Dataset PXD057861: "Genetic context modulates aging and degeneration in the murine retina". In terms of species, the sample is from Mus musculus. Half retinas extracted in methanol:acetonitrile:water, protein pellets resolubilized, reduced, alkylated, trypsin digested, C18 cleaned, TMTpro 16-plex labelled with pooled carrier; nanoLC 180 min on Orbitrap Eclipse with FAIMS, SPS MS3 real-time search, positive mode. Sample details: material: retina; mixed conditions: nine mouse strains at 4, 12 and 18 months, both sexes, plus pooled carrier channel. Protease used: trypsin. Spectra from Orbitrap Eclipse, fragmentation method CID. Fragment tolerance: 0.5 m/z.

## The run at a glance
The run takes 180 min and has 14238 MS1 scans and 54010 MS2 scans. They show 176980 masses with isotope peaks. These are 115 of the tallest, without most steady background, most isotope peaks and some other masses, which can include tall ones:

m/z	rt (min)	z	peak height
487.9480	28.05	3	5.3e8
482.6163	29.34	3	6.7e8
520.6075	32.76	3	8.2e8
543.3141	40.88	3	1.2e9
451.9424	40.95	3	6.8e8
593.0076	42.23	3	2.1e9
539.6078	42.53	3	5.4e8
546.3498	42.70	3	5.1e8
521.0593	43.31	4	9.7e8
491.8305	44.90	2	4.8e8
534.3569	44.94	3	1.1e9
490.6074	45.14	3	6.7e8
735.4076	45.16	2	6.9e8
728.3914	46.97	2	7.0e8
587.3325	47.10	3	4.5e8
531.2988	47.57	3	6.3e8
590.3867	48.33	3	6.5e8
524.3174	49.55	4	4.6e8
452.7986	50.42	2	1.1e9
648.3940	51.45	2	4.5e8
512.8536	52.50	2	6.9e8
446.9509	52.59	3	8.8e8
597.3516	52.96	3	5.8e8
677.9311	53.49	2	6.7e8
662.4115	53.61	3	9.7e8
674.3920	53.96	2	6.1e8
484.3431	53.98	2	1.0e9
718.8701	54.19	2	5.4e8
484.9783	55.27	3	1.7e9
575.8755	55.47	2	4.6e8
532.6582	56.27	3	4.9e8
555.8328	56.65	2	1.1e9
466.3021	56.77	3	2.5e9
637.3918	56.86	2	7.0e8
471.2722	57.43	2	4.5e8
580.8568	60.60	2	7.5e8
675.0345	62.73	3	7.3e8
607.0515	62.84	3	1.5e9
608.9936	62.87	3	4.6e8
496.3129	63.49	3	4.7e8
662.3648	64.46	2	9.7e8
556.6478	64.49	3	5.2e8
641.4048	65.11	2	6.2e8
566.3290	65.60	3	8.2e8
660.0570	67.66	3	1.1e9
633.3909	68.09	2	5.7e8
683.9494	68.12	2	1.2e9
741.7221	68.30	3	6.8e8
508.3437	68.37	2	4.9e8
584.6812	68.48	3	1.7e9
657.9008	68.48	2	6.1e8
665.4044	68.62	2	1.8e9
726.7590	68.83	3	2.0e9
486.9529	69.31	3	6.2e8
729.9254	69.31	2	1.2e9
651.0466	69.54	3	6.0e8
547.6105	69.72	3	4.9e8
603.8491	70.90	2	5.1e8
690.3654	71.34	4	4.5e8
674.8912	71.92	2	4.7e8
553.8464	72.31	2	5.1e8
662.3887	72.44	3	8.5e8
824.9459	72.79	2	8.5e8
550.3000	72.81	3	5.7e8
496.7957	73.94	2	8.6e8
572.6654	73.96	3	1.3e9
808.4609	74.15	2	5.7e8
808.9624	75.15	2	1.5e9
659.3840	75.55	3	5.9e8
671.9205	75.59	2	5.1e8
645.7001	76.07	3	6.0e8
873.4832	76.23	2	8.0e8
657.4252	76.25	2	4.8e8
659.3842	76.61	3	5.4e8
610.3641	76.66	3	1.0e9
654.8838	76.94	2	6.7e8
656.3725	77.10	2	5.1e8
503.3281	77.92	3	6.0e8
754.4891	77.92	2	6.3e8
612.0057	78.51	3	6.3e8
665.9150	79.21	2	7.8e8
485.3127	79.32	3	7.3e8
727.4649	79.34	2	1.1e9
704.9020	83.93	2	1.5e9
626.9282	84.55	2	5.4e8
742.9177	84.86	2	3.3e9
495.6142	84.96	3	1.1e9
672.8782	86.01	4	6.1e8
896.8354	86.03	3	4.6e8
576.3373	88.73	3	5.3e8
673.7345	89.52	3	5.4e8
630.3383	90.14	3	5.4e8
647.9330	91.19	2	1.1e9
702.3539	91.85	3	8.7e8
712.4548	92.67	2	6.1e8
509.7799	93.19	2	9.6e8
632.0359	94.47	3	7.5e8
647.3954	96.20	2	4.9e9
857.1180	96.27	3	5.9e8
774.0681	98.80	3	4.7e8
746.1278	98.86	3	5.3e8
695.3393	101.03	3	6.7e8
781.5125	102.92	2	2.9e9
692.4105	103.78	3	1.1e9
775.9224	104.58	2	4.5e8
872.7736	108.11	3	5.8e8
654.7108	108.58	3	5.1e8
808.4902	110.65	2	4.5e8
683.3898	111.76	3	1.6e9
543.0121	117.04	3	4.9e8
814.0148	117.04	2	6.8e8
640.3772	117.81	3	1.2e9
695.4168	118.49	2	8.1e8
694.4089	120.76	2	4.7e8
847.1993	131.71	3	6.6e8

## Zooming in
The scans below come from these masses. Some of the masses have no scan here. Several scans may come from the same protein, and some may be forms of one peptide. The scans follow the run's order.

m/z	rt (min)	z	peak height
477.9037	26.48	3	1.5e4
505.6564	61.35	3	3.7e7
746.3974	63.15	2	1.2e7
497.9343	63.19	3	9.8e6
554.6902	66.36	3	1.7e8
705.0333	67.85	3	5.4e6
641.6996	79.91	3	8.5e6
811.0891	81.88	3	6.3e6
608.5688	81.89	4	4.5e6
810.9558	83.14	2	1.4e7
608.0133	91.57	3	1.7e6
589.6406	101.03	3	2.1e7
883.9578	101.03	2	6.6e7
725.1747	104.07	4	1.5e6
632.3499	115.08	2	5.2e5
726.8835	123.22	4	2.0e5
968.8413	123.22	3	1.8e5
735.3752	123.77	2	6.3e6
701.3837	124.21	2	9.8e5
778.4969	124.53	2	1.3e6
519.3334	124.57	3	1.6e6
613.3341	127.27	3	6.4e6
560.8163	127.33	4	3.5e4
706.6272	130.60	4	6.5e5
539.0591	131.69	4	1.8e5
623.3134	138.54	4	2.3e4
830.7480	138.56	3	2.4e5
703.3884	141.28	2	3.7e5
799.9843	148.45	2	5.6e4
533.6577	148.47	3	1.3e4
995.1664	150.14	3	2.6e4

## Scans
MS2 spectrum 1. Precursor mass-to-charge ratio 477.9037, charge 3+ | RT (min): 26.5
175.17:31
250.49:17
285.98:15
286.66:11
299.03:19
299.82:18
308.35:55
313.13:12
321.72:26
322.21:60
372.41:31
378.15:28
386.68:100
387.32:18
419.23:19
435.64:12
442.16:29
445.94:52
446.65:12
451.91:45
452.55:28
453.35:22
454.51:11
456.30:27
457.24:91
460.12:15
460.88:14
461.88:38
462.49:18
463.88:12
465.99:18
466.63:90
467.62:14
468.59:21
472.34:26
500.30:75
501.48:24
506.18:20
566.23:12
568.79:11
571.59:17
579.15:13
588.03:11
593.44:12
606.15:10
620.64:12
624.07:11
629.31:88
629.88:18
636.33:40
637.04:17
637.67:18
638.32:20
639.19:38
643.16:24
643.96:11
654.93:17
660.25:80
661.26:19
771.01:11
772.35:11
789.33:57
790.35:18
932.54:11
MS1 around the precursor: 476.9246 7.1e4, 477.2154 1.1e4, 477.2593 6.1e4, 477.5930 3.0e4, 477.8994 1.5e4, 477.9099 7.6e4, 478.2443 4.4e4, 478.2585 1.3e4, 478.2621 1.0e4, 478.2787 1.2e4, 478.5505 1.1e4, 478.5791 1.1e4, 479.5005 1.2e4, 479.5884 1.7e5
Marked peaks:
175.17 → y1
500.30 → y4
660.25 → y5
789.33 → y6
463.88 → y7++
419.23 → b1
322.21 → b3++
772.35 → b4
386.68 → b4++
466.63 → b5++
629.31 → b8++
506.18 → b2 or b6-H2O++
501.48 → y4 M+1
661.26 → y5 M+1
790.35 → y6 M+1
Suggested sequence: [+304.2071]-NSHEC[+57.0215]PLDR, probability 0.99
From: Protein GPR108 (Gpr108, Q91WD0)

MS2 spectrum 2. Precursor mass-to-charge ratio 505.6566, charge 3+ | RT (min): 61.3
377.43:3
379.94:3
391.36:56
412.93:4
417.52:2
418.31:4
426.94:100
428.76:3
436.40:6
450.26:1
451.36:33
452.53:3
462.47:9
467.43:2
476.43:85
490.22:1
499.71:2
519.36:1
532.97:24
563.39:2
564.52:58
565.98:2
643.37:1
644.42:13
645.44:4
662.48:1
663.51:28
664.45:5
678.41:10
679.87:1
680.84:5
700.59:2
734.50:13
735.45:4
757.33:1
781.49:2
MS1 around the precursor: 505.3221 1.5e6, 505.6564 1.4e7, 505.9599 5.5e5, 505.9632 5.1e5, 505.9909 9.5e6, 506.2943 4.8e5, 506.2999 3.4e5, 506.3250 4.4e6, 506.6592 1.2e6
Marked peaks:
451.36 → y1
564.52 → y2
663.51 → y3
734.50 → y4
436.40 → y5++
418.31 → b1
644.42 → b3
781.49 → b4
391.36 → b4++
426.94 → b5++
476.43 → b6++
532.97 → b7++
467.43 → b6-H2O++
452.53 → y1 M+1
664.45 → y3 M+1
735.45 → y4 M+1
Suggested sequence: [+304.2071]-LPEHAVLK[+304.2071], probability 0.99
From: Heterogeneous nuclear ribonucleoprotein U (Hnrnpu, Q8VEK3)

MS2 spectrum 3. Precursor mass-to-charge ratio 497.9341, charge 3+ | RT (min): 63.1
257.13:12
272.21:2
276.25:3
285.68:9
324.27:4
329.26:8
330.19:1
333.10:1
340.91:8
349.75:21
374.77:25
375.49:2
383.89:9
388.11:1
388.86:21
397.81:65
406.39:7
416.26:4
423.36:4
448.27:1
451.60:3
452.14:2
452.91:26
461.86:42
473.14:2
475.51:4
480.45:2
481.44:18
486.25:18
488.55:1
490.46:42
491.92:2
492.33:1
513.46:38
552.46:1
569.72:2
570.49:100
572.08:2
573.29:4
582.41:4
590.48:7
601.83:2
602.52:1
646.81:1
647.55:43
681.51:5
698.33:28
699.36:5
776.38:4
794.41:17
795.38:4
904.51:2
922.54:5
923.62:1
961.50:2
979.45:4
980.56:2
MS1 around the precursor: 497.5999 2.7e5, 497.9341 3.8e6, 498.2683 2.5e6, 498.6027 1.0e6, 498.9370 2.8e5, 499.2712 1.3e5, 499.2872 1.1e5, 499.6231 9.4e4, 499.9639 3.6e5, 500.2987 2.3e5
Marked peaks:
272.21 → y2
329.26 → y3
416.26 → y4
513.46 → y5
257.13 → y5++
570.49 → y6
285.68 → y6++
698.33 → y7
349.75 → y7++
423.36 → y8++
475.51 → b2
590.48 → b3
647.55 → b4
794.41 → b5
397.81 → b5++
922.54 → b6
461.86 → b6++
979.45 → b7
490.46 → b7++
582.41 → b9++
681.51 → y7-NH3
340.91 → y7-H2O++
452.91 → b6-H2O++
481.44 → b7-H2O++
699.36 → y7 M+1
795.38 → b5 M+1
923.62 → b6 M+1
980.56 → b7 M+1
Suggested sequence: [+304.2071]-GLDGFQGPSGPR, probability 0.99
From: Collagen alpha-2(IV) chain (Col4a2, P08122)

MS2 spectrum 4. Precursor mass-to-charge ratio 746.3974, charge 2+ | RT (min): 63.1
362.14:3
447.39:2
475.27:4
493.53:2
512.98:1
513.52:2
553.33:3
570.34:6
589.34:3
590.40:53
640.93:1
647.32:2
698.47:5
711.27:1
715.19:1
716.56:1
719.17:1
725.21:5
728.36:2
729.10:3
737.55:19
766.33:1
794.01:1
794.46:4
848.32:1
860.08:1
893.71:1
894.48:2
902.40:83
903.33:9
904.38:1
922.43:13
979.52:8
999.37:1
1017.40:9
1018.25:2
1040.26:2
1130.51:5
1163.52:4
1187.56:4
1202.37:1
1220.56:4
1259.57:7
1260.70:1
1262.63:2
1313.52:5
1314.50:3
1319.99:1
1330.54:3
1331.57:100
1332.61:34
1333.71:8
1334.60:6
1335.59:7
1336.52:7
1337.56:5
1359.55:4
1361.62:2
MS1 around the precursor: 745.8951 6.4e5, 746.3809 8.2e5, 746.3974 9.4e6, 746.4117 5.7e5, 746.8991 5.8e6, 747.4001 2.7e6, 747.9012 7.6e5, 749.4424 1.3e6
Same neutral mass as scan 3, at another charge and at about the same time. Recurring here: that scan's b2, b3, b5, b6, b7 and y6.
Marked peaks:
570.34 → y6
902.40 → y9
1017.40 → y10
1130.51 → y11
362.14 → b1
475.27 → b2
590.40 → b3
794.46 → b5
922.43 → b6
979.52 → b7
1163.52 → b9
1220.56 → b10
553.33 → y6-NH3
737.55 → prec-H2O++
903.33 → y9 M+1
1018.25 → y10 M+1
Suggested sequence: [+304.2071]-GLDGFQGPSGPR, probability 0.99
From: Collagen alpha-2(IV) chain (Col4a2, P08122)

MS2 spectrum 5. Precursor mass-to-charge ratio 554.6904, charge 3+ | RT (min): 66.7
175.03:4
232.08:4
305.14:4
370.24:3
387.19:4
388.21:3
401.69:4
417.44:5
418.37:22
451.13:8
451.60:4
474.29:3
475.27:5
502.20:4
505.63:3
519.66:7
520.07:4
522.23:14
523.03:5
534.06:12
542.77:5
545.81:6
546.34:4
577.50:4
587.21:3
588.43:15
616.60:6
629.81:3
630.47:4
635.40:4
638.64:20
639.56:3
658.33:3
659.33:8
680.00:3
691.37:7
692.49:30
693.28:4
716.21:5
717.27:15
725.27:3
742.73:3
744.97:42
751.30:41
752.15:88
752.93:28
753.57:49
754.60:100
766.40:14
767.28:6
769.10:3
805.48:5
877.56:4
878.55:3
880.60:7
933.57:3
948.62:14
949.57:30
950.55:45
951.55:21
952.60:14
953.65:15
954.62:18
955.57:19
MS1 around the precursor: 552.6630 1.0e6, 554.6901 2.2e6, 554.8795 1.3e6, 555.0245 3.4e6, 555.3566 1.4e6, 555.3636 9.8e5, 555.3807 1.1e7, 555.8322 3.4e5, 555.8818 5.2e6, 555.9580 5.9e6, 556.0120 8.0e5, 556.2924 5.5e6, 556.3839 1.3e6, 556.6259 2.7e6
Marked peaks: no assignments
Suggested sequence: unknown

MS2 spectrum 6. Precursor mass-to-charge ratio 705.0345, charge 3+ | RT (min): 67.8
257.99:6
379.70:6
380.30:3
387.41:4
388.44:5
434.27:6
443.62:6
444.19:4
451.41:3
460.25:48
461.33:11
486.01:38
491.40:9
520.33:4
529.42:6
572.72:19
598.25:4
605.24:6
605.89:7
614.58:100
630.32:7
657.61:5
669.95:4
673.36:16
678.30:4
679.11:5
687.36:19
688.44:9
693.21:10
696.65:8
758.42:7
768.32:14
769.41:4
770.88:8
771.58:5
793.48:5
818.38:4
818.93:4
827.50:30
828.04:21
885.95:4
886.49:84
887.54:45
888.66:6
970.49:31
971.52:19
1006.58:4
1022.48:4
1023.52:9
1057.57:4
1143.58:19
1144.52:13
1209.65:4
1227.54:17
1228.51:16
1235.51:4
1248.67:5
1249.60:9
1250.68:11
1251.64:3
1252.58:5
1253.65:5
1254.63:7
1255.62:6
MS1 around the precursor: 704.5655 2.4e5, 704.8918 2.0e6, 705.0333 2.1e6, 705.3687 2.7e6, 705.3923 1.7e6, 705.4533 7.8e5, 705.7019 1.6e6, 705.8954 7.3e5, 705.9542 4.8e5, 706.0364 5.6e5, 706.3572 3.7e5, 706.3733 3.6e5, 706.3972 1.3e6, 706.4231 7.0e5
Marked peaks:
460.25 → y4
630.32 → y6
687.36 → y7
970.49 → y10
486.01 → y10++
1057.57 → y11
529.42 → y11++
1227.54 → y13
614.58 → y13++
678.30 → y14++
434.27 → b1
491.40 → b2
758.42 → b5
886.49 → b6
1143.58 → b9
572.72 → b9++
770.88 → b14++
827.50 → b15++
673.36 → a4
461.33 → y4 M+1
688.44 → y7 M+1
887.54 → b6 M+1
971.52 → y10 M+1
1144.52 → b9 M+1
1228.51 → y13 M+1
Suggested sequence: [+304.2071]-EGPLGQP[+15.9949]GSP[+15.9949]GLGGLP[+15.9949]GDR, probability 0.70
From: Collagen alpha-2(IV) chain (Col4a2, P08122), if the peptide is right

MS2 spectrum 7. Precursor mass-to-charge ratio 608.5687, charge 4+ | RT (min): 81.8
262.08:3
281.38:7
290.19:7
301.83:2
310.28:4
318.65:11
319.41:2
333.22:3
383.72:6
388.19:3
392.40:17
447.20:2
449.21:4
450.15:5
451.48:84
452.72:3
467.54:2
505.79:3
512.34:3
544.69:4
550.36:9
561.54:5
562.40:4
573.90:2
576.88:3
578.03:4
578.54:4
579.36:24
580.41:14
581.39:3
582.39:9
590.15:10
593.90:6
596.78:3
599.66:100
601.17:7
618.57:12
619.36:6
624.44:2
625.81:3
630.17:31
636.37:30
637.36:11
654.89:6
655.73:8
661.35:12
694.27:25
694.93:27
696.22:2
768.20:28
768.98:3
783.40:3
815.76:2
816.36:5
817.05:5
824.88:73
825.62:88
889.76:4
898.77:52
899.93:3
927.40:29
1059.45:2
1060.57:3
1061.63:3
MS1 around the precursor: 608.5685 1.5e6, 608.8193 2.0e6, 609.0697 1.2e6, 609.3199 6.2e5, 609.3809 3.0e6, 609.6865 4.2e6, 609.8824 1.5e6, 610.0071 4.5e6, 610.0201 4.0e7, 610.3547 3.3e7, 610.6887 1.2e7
Marked peaks:
451.48 → y1
579.36 → y2
636.37 → y3
318.65 → y3++
783.40 → y4
392.40 → y4++
630.17 → b8++
694.27 → b9++
768.20 → b10++
824.88 → b11++
898.77 → b12++
927.40 → b13++
637.36 → y3 M+1
Suggested sequence: [+304.2071]-VLC[+57.0215]HNC[+57.0215]AVEFNFGQK[+304.2071], probability 0.99
From: Heterogeneous nuclear ribonucleoprotein U (Hnrnpu, Q8VEK3)

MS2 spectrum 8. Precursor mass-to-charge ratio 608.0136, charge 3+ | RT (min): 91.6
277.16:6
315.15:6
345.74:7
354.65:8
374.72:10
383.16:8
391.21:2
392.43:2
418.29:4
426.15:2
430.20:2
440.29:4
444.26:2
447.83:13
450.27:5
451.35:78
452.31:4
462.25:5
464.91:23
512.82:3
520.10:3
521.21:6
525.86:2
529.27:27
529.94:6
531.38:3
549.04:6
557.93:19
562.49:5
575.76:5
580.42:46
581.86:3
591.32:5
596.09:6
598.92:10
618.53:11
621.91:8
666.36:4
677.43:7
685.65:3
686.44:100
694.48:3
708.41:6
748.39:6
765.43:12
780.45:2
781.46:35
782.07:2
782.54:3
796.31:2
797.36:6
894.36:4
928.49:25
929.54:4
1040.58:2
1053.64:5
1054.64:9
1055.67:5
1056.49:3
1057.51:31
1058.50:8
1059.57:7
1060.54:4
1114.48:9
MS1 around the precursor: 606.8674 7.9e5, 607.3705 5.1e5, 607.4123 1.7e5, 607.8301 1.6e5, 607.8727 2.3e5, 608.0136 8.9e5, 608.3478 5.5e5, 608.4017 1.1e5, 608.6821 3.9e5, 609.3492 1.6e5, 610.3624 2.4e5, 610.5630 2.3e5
Marked peaks:
451.35 → y1
580.42 → y2
708.41 → y3
354.65 → y3++
765.43 → y4
383.16 → y4++
894.36 → y5
447.83 → y5++
392.43 → b1
618.53 → b3
781.46 → b4
928.49 → b5
464.91 → b5++
1057.51 → b6
529.27 → b6++
1114.48 → b7
557.93 → b7++
621.91 → b8++
686.44 → b9++
452.31 → y1 M+1
929.54 → b5 M+1
1058.50 → b6 M+1
Suggested sequence: [+304.2071]-SLLYFEGQEK[+304.2071], probability 0.99
From: Collagen alpha-2(IV) chain (Col4a2, P08122)

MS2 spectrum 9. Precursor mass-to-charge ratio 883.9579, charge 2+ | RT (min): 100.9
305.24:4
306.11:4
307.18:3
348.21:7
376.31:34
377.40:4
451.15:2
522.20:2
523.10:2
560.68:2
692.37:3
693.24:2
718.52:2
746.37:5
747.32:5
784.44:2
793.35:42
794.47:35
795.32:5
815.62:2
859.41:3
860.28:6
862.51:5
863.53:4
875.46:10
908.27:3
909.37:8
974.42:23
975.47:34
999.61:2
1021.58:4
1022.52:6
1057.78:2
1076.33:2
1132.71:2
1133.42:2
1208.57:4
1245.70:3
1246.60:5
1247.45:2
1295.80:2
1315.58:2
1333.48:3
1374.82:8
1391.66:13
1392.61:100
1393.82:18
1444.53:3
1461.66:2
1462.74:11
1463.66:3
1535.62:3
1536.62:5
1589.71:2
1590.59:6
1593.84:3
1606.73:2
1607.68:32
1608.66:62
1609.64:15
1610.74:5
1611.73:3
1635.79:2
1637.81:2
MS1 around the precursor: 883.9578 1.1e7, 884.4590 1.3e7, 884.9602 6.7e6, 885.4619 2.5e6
Marked peaks:
306.11 → y2
522.20 → y4
692.37 → y6
793.35 → y7
908.27 → y8
1021.58 → y9
1391.66 → y12
376.31 → b1
746.37 → b4
859.41 → b5
974.42 → b6
1132.71 → b8
1245.70 → b9
1461.66 → b11
348.21 → a1
718.52 → a4
377.40 → b1 M+1
Suggested sequence: [+304.2071]-APSWIDTGLSEMR, probability 0.99
From: Alpha-crystallin B chain (Cryab, P23927)

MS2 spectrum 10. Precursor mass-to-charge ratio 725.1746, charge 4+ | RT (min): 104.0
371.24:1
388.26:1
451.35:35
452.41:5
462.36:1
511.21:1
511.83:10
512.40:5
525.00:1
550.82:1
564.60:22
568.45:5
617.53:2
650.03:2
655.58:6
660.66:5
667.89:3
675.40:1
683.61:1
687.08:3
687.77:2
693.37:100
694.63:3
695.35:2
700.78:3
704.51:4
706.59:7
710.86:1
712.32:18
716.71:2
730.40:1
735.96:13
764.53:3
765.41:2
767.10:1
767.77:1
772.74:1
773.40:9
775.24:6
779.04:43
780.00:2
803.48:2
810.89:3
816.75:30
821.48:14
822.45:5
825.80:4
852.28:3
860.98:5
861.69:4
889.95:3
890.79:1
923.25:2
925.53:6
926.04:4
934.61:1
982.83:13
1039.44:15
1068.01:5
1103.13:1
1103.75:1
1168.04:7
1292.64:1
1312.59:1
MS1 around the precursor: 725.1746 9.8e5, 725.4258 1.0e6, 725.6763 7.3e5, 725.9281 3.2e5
Marked peaks:
451.35 → y1
564.60 → y2
693.37 → y3
764.53 → y4
821.48 → y5
889.95 → y14++
511.83 → b4++
660.66 → b7++
775.24 → b9++
825.80 → b10++
860.98 → b11++
925.53 → b12++
982.83 → b13++
1039.44 → b14++
816.75 → b10-H2O++
452.41 → y1 M+1
765.41 → y4 M+1
822.45 → y5 M+1
Suggested sequence: [+304.2071]-ADK[+304.2071]VPSLTQTAENIGAELK[+304.2071], probability 0.99
From: Proton-coupled zinc antiporter SLC30A9, mitochondrial (Slc30a9, B2RU82)

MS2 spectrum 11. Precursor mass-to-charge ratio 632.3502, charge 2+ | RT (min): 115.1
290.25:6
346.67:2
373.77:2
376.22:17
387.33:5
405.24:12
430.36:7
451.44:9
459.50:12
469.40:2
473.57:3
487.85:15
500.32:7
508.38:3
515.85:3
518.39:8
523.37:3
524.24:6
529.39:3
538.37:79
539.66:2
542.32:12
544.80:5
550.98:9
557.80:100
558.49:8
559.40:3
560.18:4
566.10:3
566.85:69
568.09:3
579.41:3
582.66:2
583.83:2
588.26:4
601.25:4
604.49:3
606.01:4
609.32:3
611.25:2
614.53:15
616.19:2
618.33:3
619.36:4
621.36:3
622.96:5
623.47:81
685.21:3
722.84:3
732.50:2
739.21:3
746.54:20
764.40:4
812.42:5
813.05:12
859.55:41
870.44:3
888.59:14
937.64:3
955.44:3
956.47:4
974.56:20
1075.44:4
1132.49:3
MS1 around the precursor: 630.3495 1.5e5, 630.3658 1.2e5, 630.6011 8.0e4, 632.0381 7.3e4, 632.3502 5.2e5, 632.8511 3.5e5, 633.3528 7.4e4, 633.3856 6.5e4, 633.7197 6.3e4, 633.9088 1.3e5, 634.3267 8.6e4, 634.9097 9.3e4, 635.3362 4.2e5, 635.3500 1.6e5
Against scan 9, this peptide measures about 503.22 Da lighter. The peaks in common include scan 9's b1, b4, b5 and b6. Shifted by that mass: scan 9's y7 to 290.25 (y3 here), y8 to 405.24 (y4 here), y9 to 518.39 (y5 here), y12 to 888.59 (y8 here).
Marked peaks:
290.25 → y3
405.24 → y4
518.39 → y5
888.59 → y8
376.22 → b1
746.54 → b4
859.55 → b5
974.56 → b6
387.33 → y4-H2O
500.32 → y5-H2O
870.44 → y8-H2O
542.32 → b3-H2O
623.47 → prec-H2O++
Suggested sequence: [+304.2071]-APSWIDTGL, probability 0.99
From: Alpha-crystallin B chain (Cryab, P23927)

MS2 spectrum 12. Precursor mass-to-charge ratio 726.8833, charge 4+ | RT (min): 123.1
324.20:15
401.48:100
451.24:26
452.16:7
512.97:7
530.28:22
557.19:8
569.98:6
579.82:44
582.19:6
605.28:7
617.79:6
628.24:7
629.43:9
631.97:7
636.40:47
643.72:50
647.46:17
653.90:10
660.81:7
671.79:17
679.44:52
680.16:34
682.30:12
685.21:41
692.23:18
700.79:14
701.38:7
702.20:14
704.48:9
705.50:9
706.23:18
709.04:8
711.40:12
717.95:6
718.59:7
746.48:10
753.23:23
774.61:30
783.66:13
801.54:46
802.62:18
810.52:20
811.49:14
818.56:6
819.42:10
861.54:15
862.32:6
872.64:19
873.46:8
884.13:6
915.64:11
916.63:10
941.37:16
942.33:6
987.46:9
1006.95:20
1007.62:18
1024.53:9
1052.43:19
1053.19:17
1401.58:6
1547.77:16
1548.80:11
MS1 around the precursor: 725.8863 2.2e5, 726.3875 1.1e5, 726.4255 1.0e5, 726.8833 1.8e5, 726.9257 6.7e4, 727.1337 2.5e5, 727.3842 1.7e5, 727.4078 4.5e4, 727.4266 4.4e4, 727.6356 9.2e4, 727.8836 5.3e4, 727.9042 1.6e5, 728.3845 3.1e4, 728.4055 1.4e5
Marked peaks:
451.24 → y1
647.46 → y3
324.20 → y3++
704.48 → y4
801.54 → y5
401.48 → y5++
679.44 → y10++
753.23 → y11++
810.52 → y12++
884.13 → y13++
941.37 → y14++
746.48 → b4
861.54 → b5
1024.53 → b6
512.97 → b6++
569.98 → b7++
1547.77 → b10
774.61 → b10++
872.64 → b12++
1052.43 → b15++
629.43 → y3-H2O
783.66 → y5-H2O
1007.62 → b6-NH3
718.59 → a4
452.16 → y1 M+1
802.62 → y5 M+1
1548.80 → b10 M+1
Suggested sequence: [+304.2071]-LQAEDYNFDFPVSC[+57.0215]LPGPVK[+304.2071], probability 0.99
From: Sphingomyelin phosphodiesterase 4 (Smpd4, Q6ZPR5)

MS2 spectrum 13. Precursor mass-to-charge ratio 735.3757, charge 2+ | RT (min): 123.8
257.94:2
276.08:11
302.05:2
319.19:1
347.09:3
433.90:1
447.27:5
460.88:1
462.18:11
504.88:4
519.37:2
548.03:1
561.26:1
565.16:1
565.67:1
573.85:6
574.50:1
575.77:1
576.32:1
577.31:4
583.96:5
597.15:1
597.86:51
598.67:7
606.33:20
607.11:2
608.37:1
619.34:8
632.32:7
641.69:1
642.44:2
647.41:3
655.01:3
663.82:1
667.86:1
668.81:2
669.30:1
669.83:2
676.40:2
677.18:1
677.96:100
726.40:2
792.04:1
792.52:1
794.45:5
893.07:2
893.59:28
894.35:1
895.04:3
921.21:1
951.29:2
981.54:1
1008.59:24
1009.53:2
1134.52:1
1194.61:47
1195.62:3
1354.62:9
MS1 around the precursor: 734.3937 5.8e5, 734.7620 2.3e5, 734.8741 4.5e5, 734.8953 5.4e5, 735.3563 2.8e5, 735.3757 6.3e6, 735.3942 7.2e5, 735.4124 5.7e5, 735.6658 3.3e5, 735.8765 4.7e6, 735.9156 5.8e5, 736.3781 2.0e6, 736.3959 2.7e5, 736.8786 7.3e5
Marked peaks:
276.08 → y2
462.18 → y3
577.31 → y4
519.37 → b2
647.41 → b3
794.45 → b4
893.59 → b5
1008.59 → b6
1194.61 → b7
1354.62 → b8
619.34 → a3
1009.53 → b6 M+1
1195.62 → b7 M+1
Suggested sequence: [+304.2071]-TIQFVDWC[+57.0215]P, probability 0.99
From: Tubulin alpha-1A chain (Tuba1a, P68369) (or a close relative)

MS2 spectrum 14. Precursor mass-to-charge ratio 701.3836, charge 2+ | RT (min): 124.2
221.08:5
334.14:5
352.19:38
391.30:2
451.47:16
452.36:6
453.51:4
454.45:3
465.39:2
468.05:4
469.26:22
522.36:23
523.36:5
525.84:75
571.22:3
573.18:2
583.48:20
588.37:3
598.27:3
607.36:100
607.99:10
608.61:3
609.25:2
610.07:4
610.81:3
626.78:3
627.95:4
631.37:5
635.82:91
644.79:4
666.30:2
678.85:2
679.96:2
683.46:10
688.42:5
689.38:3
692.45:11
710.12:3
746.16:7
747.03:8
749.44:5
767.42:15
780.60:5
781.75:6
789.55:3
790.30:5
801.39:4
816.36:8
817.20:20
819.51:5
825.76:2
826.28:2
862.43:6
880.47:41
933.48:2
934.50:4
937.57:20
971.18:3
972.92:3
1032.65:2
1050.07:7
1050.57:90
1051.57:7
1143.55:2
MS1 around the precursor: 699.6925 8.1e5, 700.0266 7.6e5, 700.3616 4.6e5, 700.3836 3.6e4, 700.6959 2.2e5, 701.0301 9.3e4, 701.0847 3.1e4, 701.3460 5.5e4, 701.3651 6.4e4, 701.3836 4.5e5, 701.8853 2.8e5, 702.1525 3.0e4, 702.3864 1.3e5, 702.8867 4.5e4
Marked peaks:
352.19 → y3
465.39 → y4
522.36 → y5
819.51 → y8
934.50 → y9
583.48 → b2
767.42 → b4
880.47 → b5
937.57 → b6
1050.57 → b7
334.14 → y3-H2O
749.44 → b4-H2O
862.43 → b5-H2O
1032.65 → b7-H2O
692.45 → prec-H2O++
523.36 → y5 M+1
1051.57 → b7 M+1
Suggested sequence: [+304.2071]-YDPSIGIYGL, probability 0.99
From: Large ribosomal subunit protein uL5 (Rpl11, Q9CXW4)

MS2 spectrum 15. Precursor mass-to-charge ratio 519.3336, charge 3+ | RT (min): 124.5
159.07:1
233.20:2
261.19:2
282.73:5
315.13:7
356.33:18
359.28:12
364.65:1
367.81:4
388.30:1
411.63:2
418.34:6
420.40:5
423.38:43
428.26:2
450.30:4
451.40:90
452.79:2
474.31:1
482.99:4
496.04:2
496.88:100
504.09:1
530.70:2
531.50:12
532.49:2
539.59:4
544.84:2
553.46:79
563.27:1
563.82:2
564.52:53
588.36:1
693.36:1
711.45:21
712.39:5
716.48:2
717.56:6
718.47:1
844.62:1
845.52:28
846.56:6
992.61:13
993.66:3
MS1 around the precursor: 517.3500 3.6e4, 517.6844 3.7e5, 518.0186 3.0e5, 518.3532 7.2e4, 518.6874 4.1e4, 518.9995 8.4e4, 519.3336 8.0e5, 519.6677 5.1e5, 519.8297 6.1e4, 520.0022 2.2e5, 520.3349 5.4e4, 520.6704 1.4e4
Marked peaks:
451.40 → y1
564.52 → y2
282.73 → y2++
711.45 → y3
356.33 → y3++
420.40 → y4++
418.34 → b1
531.50 → b2
717.56 → b3
359.28 → b3++
845.52 → b4
423.38 → b4++
992.61 → b5
496.88 → b5++
553.46 → b6++
532.49 → b2 M+1
712.39 → y3 M+1
718.47 → b3 M+1
846.56 → b4 M+1
993.66 → b5 M+1
Suggested sequence: [+304.2071]-IIWQFIK[+304.2071], probability 0.98
From: Isocitrate dehydrogenase [NADP], mitochondrial (Idh2, P54071) (or a close relative)

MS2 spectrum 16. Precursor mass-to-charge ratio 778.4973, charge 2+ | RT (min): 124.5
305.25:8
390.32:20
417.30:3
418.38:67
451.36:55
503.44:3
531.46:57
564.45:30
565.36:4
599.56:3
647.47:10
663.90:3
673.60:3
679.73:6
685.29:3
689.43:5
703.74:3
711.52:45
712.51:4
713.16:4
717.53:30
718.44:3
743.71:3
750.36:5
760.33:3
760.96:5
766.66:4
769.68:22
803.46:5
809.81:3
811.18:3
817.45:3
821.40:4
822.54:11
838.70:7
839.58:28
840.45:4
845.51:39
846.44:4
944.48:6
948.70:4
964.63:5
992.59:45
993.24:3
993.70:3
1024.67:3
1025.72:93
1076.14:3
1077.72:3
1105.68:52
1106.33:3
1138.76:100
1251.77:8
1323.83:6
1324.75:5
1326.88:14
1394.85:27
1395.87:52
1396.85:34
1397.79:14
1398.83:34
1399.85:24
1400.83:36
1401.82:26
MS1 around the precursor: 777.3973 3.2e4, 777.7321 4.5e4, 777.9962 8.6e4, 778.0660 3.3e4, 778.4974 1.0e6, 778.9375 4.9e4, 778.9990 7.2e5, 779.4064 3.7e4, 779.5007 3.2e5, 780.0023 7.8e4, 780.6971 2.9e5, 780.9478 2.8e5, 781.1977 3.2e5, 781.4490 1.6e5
The same neutral mass as scan 15, at another charge and at about the same time. Recurring here: that scan's b1, b2, b3, b4, b5, y1, y2 and y3.
Marked peaks:
451.36 → y1
564.45 → y2
711.52 → y3
839.58 → y4
1025.72 → y5
1138.76 → y6
418.38 → b1
531.46 → b2
717.53 → b3
845.51 → b4
992.59 → b5
1105.68 → b6
822.54 → y4-NH3
390.32 → a1
503.44 → a2
689.43 → a3
964.63 → a5
1077.72 → a6
769.68 → prec-H2O++
565.36 → y2 M+1
712.51 → y3 M+1
718.44 → b3 M+1
840.45 → y4 M+1
846.44 → b4 M+1
Suggested sequence: [+304.2071]-IIWQFIK[+304.2071], probability 0.98
From: Isocitrate dehydrogenase [NADP], mitochondrial (Idh2, P54071) (or a close relative)

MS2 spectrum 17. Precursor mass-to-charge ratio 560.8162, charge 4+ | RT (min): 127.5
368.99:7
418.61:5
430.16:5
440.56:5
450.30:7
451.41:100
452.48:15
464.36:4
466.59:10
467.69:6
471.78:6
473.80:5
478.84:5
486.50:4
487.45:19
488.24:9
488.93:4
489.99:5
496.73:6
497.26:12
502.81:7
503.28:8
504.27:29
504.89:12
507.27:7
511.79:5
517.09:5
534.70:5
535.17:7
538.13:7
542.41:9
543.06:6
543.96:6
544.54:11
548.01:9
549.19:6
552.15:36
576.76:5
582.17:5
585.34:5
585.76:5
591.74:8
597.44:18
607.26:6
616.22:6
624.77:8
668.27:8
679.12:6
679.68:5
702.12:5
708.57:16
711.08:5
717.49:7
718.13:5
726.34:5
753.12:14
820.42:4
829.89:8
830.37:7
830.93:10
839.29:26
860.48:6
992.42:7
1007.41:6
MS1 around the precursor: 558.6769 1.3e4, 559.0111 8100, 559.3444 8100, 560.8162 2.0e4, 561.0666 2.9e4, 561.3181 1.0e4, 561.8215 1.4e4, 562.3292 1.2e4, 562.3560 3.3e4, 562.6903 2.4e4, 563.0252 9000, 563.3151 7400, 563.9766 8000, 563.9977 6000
Marked peaks:
451.41 → y1
504.27 → y7++
624.77 → y9++
711.08 → y11++
820.42 → b4
992.42 → b6
668.27 → b9++
753.12 → b11++
544.54 → b7-H2O++
708.57 → b10-H2O++
829.89 → b13-H2O++
839.29 → b13++ or y13++
452.48 → y1 M+1
Suggested sequence: [+304.2071]-EEWATAIQTVADGLK[+304.2071], probability 0.90
From: RAC-alpha serine/threonine-protein kinase (Akt1, P31750)

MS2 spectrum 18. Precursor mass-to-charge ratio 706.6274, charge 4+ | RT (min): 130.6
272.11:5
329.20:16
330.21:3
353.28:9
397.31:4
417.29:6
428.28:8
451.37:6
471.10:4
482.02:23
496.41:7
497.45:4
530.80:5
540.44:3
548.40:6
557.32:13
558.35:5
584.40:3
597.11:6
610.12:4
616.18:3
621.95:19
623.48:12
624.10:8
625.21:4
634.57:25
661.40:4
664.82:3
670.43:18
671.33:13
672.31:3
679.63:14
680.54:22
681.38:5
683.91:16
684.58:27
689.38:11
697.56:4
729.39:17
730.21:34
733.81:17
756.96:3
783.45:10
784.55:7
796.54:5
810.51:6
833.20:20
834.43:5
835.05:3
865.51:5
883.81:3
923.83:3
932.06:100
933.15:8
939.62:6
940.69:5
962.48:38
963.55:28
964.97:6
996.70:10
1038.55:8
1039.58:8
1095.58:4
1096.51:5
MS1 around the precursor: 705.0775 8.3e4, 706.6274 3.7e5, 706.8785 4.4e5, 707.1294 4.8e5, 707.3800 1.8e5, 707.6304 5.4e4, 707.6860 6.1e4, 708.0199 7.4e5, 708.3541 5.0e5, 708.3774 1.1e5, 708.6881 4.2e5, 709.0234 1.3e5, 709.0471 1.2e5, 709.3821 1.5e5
Marked peaks:
272.11 → y2
329.20 → y3
428.28 → y4
557.32 → y5
670.43 → y6
783.45 → y7
683.91 → y13++
733.81 → y14++
1095.58 → y20++
353.28 → b4++
962.48 → b6
623.48 → b8++
729.39 → b10++
558.35 → y5 M+1
963.55 → b6 M+1
Suggested sequence: [+304.2071]-DDVAQEPWLVPGSNDLLLEVGPR, probability 0.99
From: Phosphoribosylformylglycinamidine synthase (Pfas, Q5SUR0)

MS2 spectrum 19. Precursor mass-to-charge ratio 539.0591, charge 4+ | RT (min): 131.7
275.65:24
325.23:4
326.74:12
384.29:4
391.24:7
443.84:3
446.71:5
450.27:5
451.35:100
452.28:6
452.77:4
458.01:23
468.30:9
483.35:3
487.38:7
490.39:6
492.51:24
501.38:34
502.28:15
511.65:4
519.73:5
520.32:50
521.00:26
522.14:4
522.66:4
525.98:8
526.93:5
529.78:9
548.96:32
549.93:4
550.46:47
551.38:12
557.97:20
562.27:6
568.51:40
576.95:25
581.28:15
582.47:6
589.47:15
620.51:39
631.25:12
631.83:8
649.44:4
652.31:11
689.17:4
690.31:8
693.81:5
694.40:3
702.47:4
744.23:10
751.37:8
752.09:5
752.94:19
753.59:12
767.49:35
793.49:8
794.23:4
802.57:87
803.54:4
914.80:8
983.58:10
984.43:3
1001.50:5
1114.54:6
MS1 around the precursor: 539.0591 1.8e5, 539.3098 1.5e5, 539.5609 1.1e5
Marked peaks:
451.35 → y1
550.46 → y2
275.65 → y2++
649.44 → y3
325.23 → y3++
520.32 → y6++
576.95 → y7++
620.51 → y8++
751.37 → y10++
468.30 → b1
581.28 → b2
652.31 → b3
326.74 → b3++
767.49 → b4
458.01 → b5++
1001.50 → b6
501.38 → b6++
1114.54 → b7
557.97 → b7++
631.25 → b8++
752.94 → b10++
802.57 → b11++
983.58 → b6-H2O
492.51 → b6-H2O++
548.96 → b7-H2O++
793.49 → b11-H2O++
452.28 → y1 M+1
551.38 → y2 M+1
582.47 → b2 M+1
984.43 → b6-H2O M+1
Suggested sequence: [+304.2071]-YIADFSLFDQVVK[+304.2071], probability 0.99
From: ATP-sensitive inward rectifier potassium channel 10 (Kcnj10, Q9JM63)

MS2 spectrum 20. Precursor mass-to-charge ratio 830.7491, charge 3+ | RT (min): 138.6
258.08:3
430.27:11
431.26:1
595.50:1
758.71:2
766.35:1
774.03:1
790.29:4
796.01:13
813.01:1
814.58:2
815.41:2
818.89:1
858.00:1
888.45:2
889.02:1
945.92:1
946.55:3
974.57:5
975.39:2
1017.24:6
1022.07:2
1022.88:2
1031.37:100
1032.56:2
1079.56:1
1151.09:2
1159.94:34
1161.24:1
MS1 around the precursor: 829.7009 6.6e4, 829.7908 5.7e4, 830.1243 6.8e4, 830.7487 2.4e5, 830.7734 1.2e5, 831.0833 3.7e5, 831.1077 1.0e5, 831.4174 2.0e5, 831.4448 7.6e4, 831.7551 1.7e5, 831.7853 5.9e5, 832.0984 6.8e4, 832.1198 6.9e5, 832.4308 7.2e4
Marked peaks:
430.27 → y4
815.41 → b11++
888.45 → b12++
974.57 → b14++
1031.37 → b15++
1159.94 → b17++
431.26 → y4 M+1
Suggested sequence: [+304.2071]-VELLHNIDQDFFDGLPC[+57.0215]PG, probability 0.90
From: Arylsulfatase B (Arsb, P50429)

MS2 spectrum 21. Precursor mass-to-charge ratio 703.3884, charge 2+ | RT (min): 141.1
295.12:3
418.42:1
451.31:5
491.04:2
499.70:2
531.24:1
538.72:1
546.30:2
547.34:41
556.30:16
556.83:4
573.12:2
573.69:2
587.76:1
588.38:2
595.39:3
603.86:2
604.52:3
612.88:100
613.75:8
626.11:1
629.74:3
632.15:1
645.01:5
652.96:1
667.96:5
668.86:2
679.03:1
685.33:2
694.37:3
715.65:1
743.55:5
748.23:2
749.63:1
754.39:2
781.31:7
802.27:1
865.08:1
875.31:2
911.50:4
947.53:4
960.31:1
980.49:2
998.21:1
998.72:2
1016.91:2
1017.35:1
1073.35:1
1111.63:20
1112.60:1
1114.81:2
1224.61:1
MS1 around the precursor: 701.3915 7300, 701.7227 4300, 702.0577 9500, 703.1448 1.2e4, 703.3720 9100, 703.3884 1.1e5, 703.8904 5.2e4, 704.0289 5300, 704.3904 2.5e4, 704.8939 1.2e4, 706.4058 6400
Marked peaks:
295.12 → y2
604.52 → b2
911.50 → b5
1111.63 → b7
694.37 → prec-H2O++
1112.60 → b7 M+1
Suggested sequence: [+304.2071]-LWSGYSLLY, probability 0.90
From: Collagen alpha-2(IV) chain (Col4a2, P08122)

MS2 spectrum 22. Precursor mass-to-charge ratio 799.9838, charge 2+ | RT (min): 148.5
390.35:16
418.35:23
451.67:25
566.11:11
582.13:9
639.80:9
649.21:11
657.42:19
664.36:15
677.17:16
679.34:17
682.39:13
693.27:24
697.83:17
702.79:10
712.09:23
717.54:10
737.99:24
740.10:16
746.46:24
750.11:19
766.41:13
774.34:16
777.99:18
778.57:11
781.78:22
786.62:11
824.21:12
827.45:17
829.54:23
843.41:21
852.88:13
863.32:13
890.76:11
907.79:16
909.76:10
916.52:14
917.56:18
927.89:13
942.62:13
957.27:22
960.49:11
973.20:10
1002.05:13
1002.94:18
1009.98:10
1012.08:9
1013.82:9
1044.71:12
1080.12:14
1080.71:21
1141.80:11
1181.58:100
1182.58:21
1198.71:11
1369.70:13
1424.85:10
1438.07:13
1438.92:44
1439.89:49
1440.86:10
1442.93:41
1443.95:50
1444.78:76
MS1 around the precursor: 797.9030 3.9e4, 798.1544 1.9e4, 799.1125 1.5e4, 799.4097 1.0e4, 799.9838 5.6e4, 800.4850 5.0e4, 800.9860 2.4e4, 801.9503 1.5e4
Marked peaks:
657.42 → y5
917.56 → y7
1080.71 → y8
1181.58 → y9
418.35 → b1
682.39 → b3
829.54 → b4
942.62 → b5
1198.71 → b7
1424.85 → b9
664.36 → b3-H2O
390.35 → a1
1182.58 → y9 M+1
Suggested sequence: [+304.2071]-ITYFIQQLLR, probability 0.99
From: Actin-related protein 3 (Actr3, Q99JY9) (or a close relative)

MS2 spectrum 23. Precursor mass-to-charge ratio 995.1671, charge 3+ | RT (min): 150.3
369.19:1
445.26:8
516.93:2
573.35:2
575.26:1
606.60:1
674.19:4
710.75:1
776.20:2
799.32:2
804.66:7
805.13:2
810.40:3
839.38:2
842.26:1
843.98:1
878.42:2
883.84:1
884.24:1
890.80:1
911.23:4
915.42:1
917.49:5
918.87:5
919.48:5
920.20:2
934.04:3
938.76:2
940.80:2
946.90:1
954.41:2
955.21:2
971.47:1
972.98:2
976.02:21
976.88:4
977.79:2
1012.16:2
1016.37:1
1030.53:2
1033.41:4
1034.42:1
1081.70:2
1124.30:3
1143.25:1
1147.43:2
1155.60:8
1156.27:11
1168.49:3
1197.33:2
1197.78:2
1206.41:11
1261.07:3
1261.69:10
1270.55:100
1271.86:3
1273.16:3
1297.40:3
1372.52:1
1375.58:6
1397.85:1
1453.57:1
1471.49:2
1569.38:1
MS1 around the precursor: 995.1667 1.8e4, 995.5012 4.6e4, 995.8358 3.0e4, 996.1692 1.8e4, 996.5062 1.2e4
Marked peaks:
445.26 → y4
674.19 → y6
1033.41 → y9
938.76 → y16++
1012.16 → y17++
918.87 → b13++
976.02 → b14++
1155.60 → b17++
1206.41 → b18++
1270.55 → b19++
1261.07 → b19-H2O++
1034.42 → y9 M+1
Suggested sequence: [+304.2071]-FLGPEIFFHPEFANPDFTQPISE, probability 0.99
From: Actin-related protein 3 (Actr3, Q99JY9)

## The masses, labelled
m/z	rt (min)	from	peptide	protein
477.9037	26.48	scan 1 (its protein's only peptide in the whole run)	[+304.2071]-NSHEC[+57.0215]PLDR	Gpr108 (rests on one peptide)
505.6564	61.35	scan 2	[+304.2071]-LPEHAVLK[+304.2071]	Hnrnpu
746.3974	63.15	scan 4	[+304.2071]-GLDGFQGPSGPR	Col4a2
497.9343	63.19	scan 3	[+304.2071]-GLDGFQGPSGPR	Col4a2
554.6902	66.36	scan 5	no label	-
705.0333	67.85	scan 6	[+304.2071]-EGPLGQP[+15.9949]GSP[+15.9949]GLGGLP[+15.9949]GDR (uncertain)	Col4a2, if the peptide is right
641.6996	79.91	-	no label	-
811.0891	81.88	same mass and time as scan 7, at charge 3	[+304.2071]-VLC[+57.0215]HNC[+57.0215]AVEFNFGQK[+304.2071]	Hnrnpu
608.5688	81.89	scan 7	[+304.2071]-VLC[+57.0215]HNC[+57.0215]AVEFNFGQK[+304.2071]	Hnrnpu
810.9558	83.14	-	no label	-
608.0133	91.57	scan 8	[+304.2071]-SLLYFEGQEK[+304.2071]	Col4a2
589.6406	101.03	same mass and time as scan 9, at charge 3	[+304.2071]-APSWIDTGLSEMR	Cryab
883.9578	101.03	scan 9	[+304.2071]-APSWIDTGLSEMR	Cryab
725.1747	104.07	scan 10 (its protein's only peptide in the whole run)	[+304.2071]-ADK[+304.2071]VPSLTQTAENIGAELK[+304.2071]	Slc30a9 (rests on one peptide)
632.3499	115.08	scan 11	[+304.2071]-APSWIDTGL	Cryab
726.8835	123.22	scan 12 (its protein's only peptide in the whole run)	[+304.2071]-LQAEDYNFDFPVSC[+57.0215]LPGPVK[+304.2071]	Smpd4 (rests on one peptide)
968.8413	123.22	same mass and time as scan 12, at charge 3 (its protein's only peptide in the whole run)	[+304.2071]-LQAEDYNFDFPVSC[+57.0215]LPGPVK[+304.2071]	Smpd4 (rests on one peptide)
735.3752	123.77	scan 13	[+304.2071]-TIQFVDWC[+57.0215]P	Tuba1a (or a close relative)
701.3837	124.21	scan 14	[+304.2071]-YDPSIGIYGL	Rpl11
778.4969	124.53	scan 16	[+304.2071]-IIWQFIK[+304.2071]	Idh2 (or a close relative)
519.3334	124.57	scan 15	[+304.2071]-IIWQFIK[+304.2071]	Idh2 (or a close relative)
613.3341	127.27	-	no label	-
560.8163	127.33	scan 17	[+304.2071]-EEWATAIQTVADGLK[+304.2071]	Akt1
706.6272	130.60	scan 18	[+304.2071]-DDVAQEPWLVPGSNDLLLEVGPR	Pfas
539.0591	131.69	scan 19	[+304.2071]-YIADFSLFDQVVK[+304.2071]	Kcnj10
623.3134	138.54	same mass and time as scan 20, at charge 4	[+304.2071]-VELLHNIDQDFFDGLPC[+57.0215]PG	Arsb
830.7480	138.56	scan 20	[+304.2071]-VELLHNIDQDFFDGLPC[+57.0215]PG	Arsb
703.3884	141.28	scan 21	[+304.2071]-LWSGYSLLY	Col4a2
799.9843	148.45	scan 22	[+304.2071]-ITYFIQQLLR	Actr3 (or a close relative)
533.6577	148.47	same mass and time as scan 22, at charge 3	[+304.2071]-ITYFIQQLLR	Actr3 (or a close relative)
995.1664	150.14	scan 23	[+304.2071]-FLGPEIFFHPEFANPDFTQPISE	Actr3

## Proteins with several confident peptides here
- Scans 2 and 7: 2 peptides of Heterogeneous nuclear ribonucleoprotein U (Hnrnpu, Q8VEK3). These scans cover residues 424-438 and 604-611 of its 800 residues.
- Scans 3, 4, 8 and 21: 3 peptides of Collagen alpha-2(IV) chain (Col4a2, P08122). These scans cover residues 321-332 and 1506-1520 of its 1707 residues. Scan 6 may belong here too.
- Scans 9 and 11: 2 peptides of Alpha-crystallin B chain (Cryab, P23927). These scans cover residues 57-69 of its 175 residues.
- Scans 22 and 23: 2 peptides of Actin-related protein 3 (Actr3, Q99JY9). These scans cover residues 200-209 and 276-298 of its 418 residues. 1 of the peptides could also come from a close relative.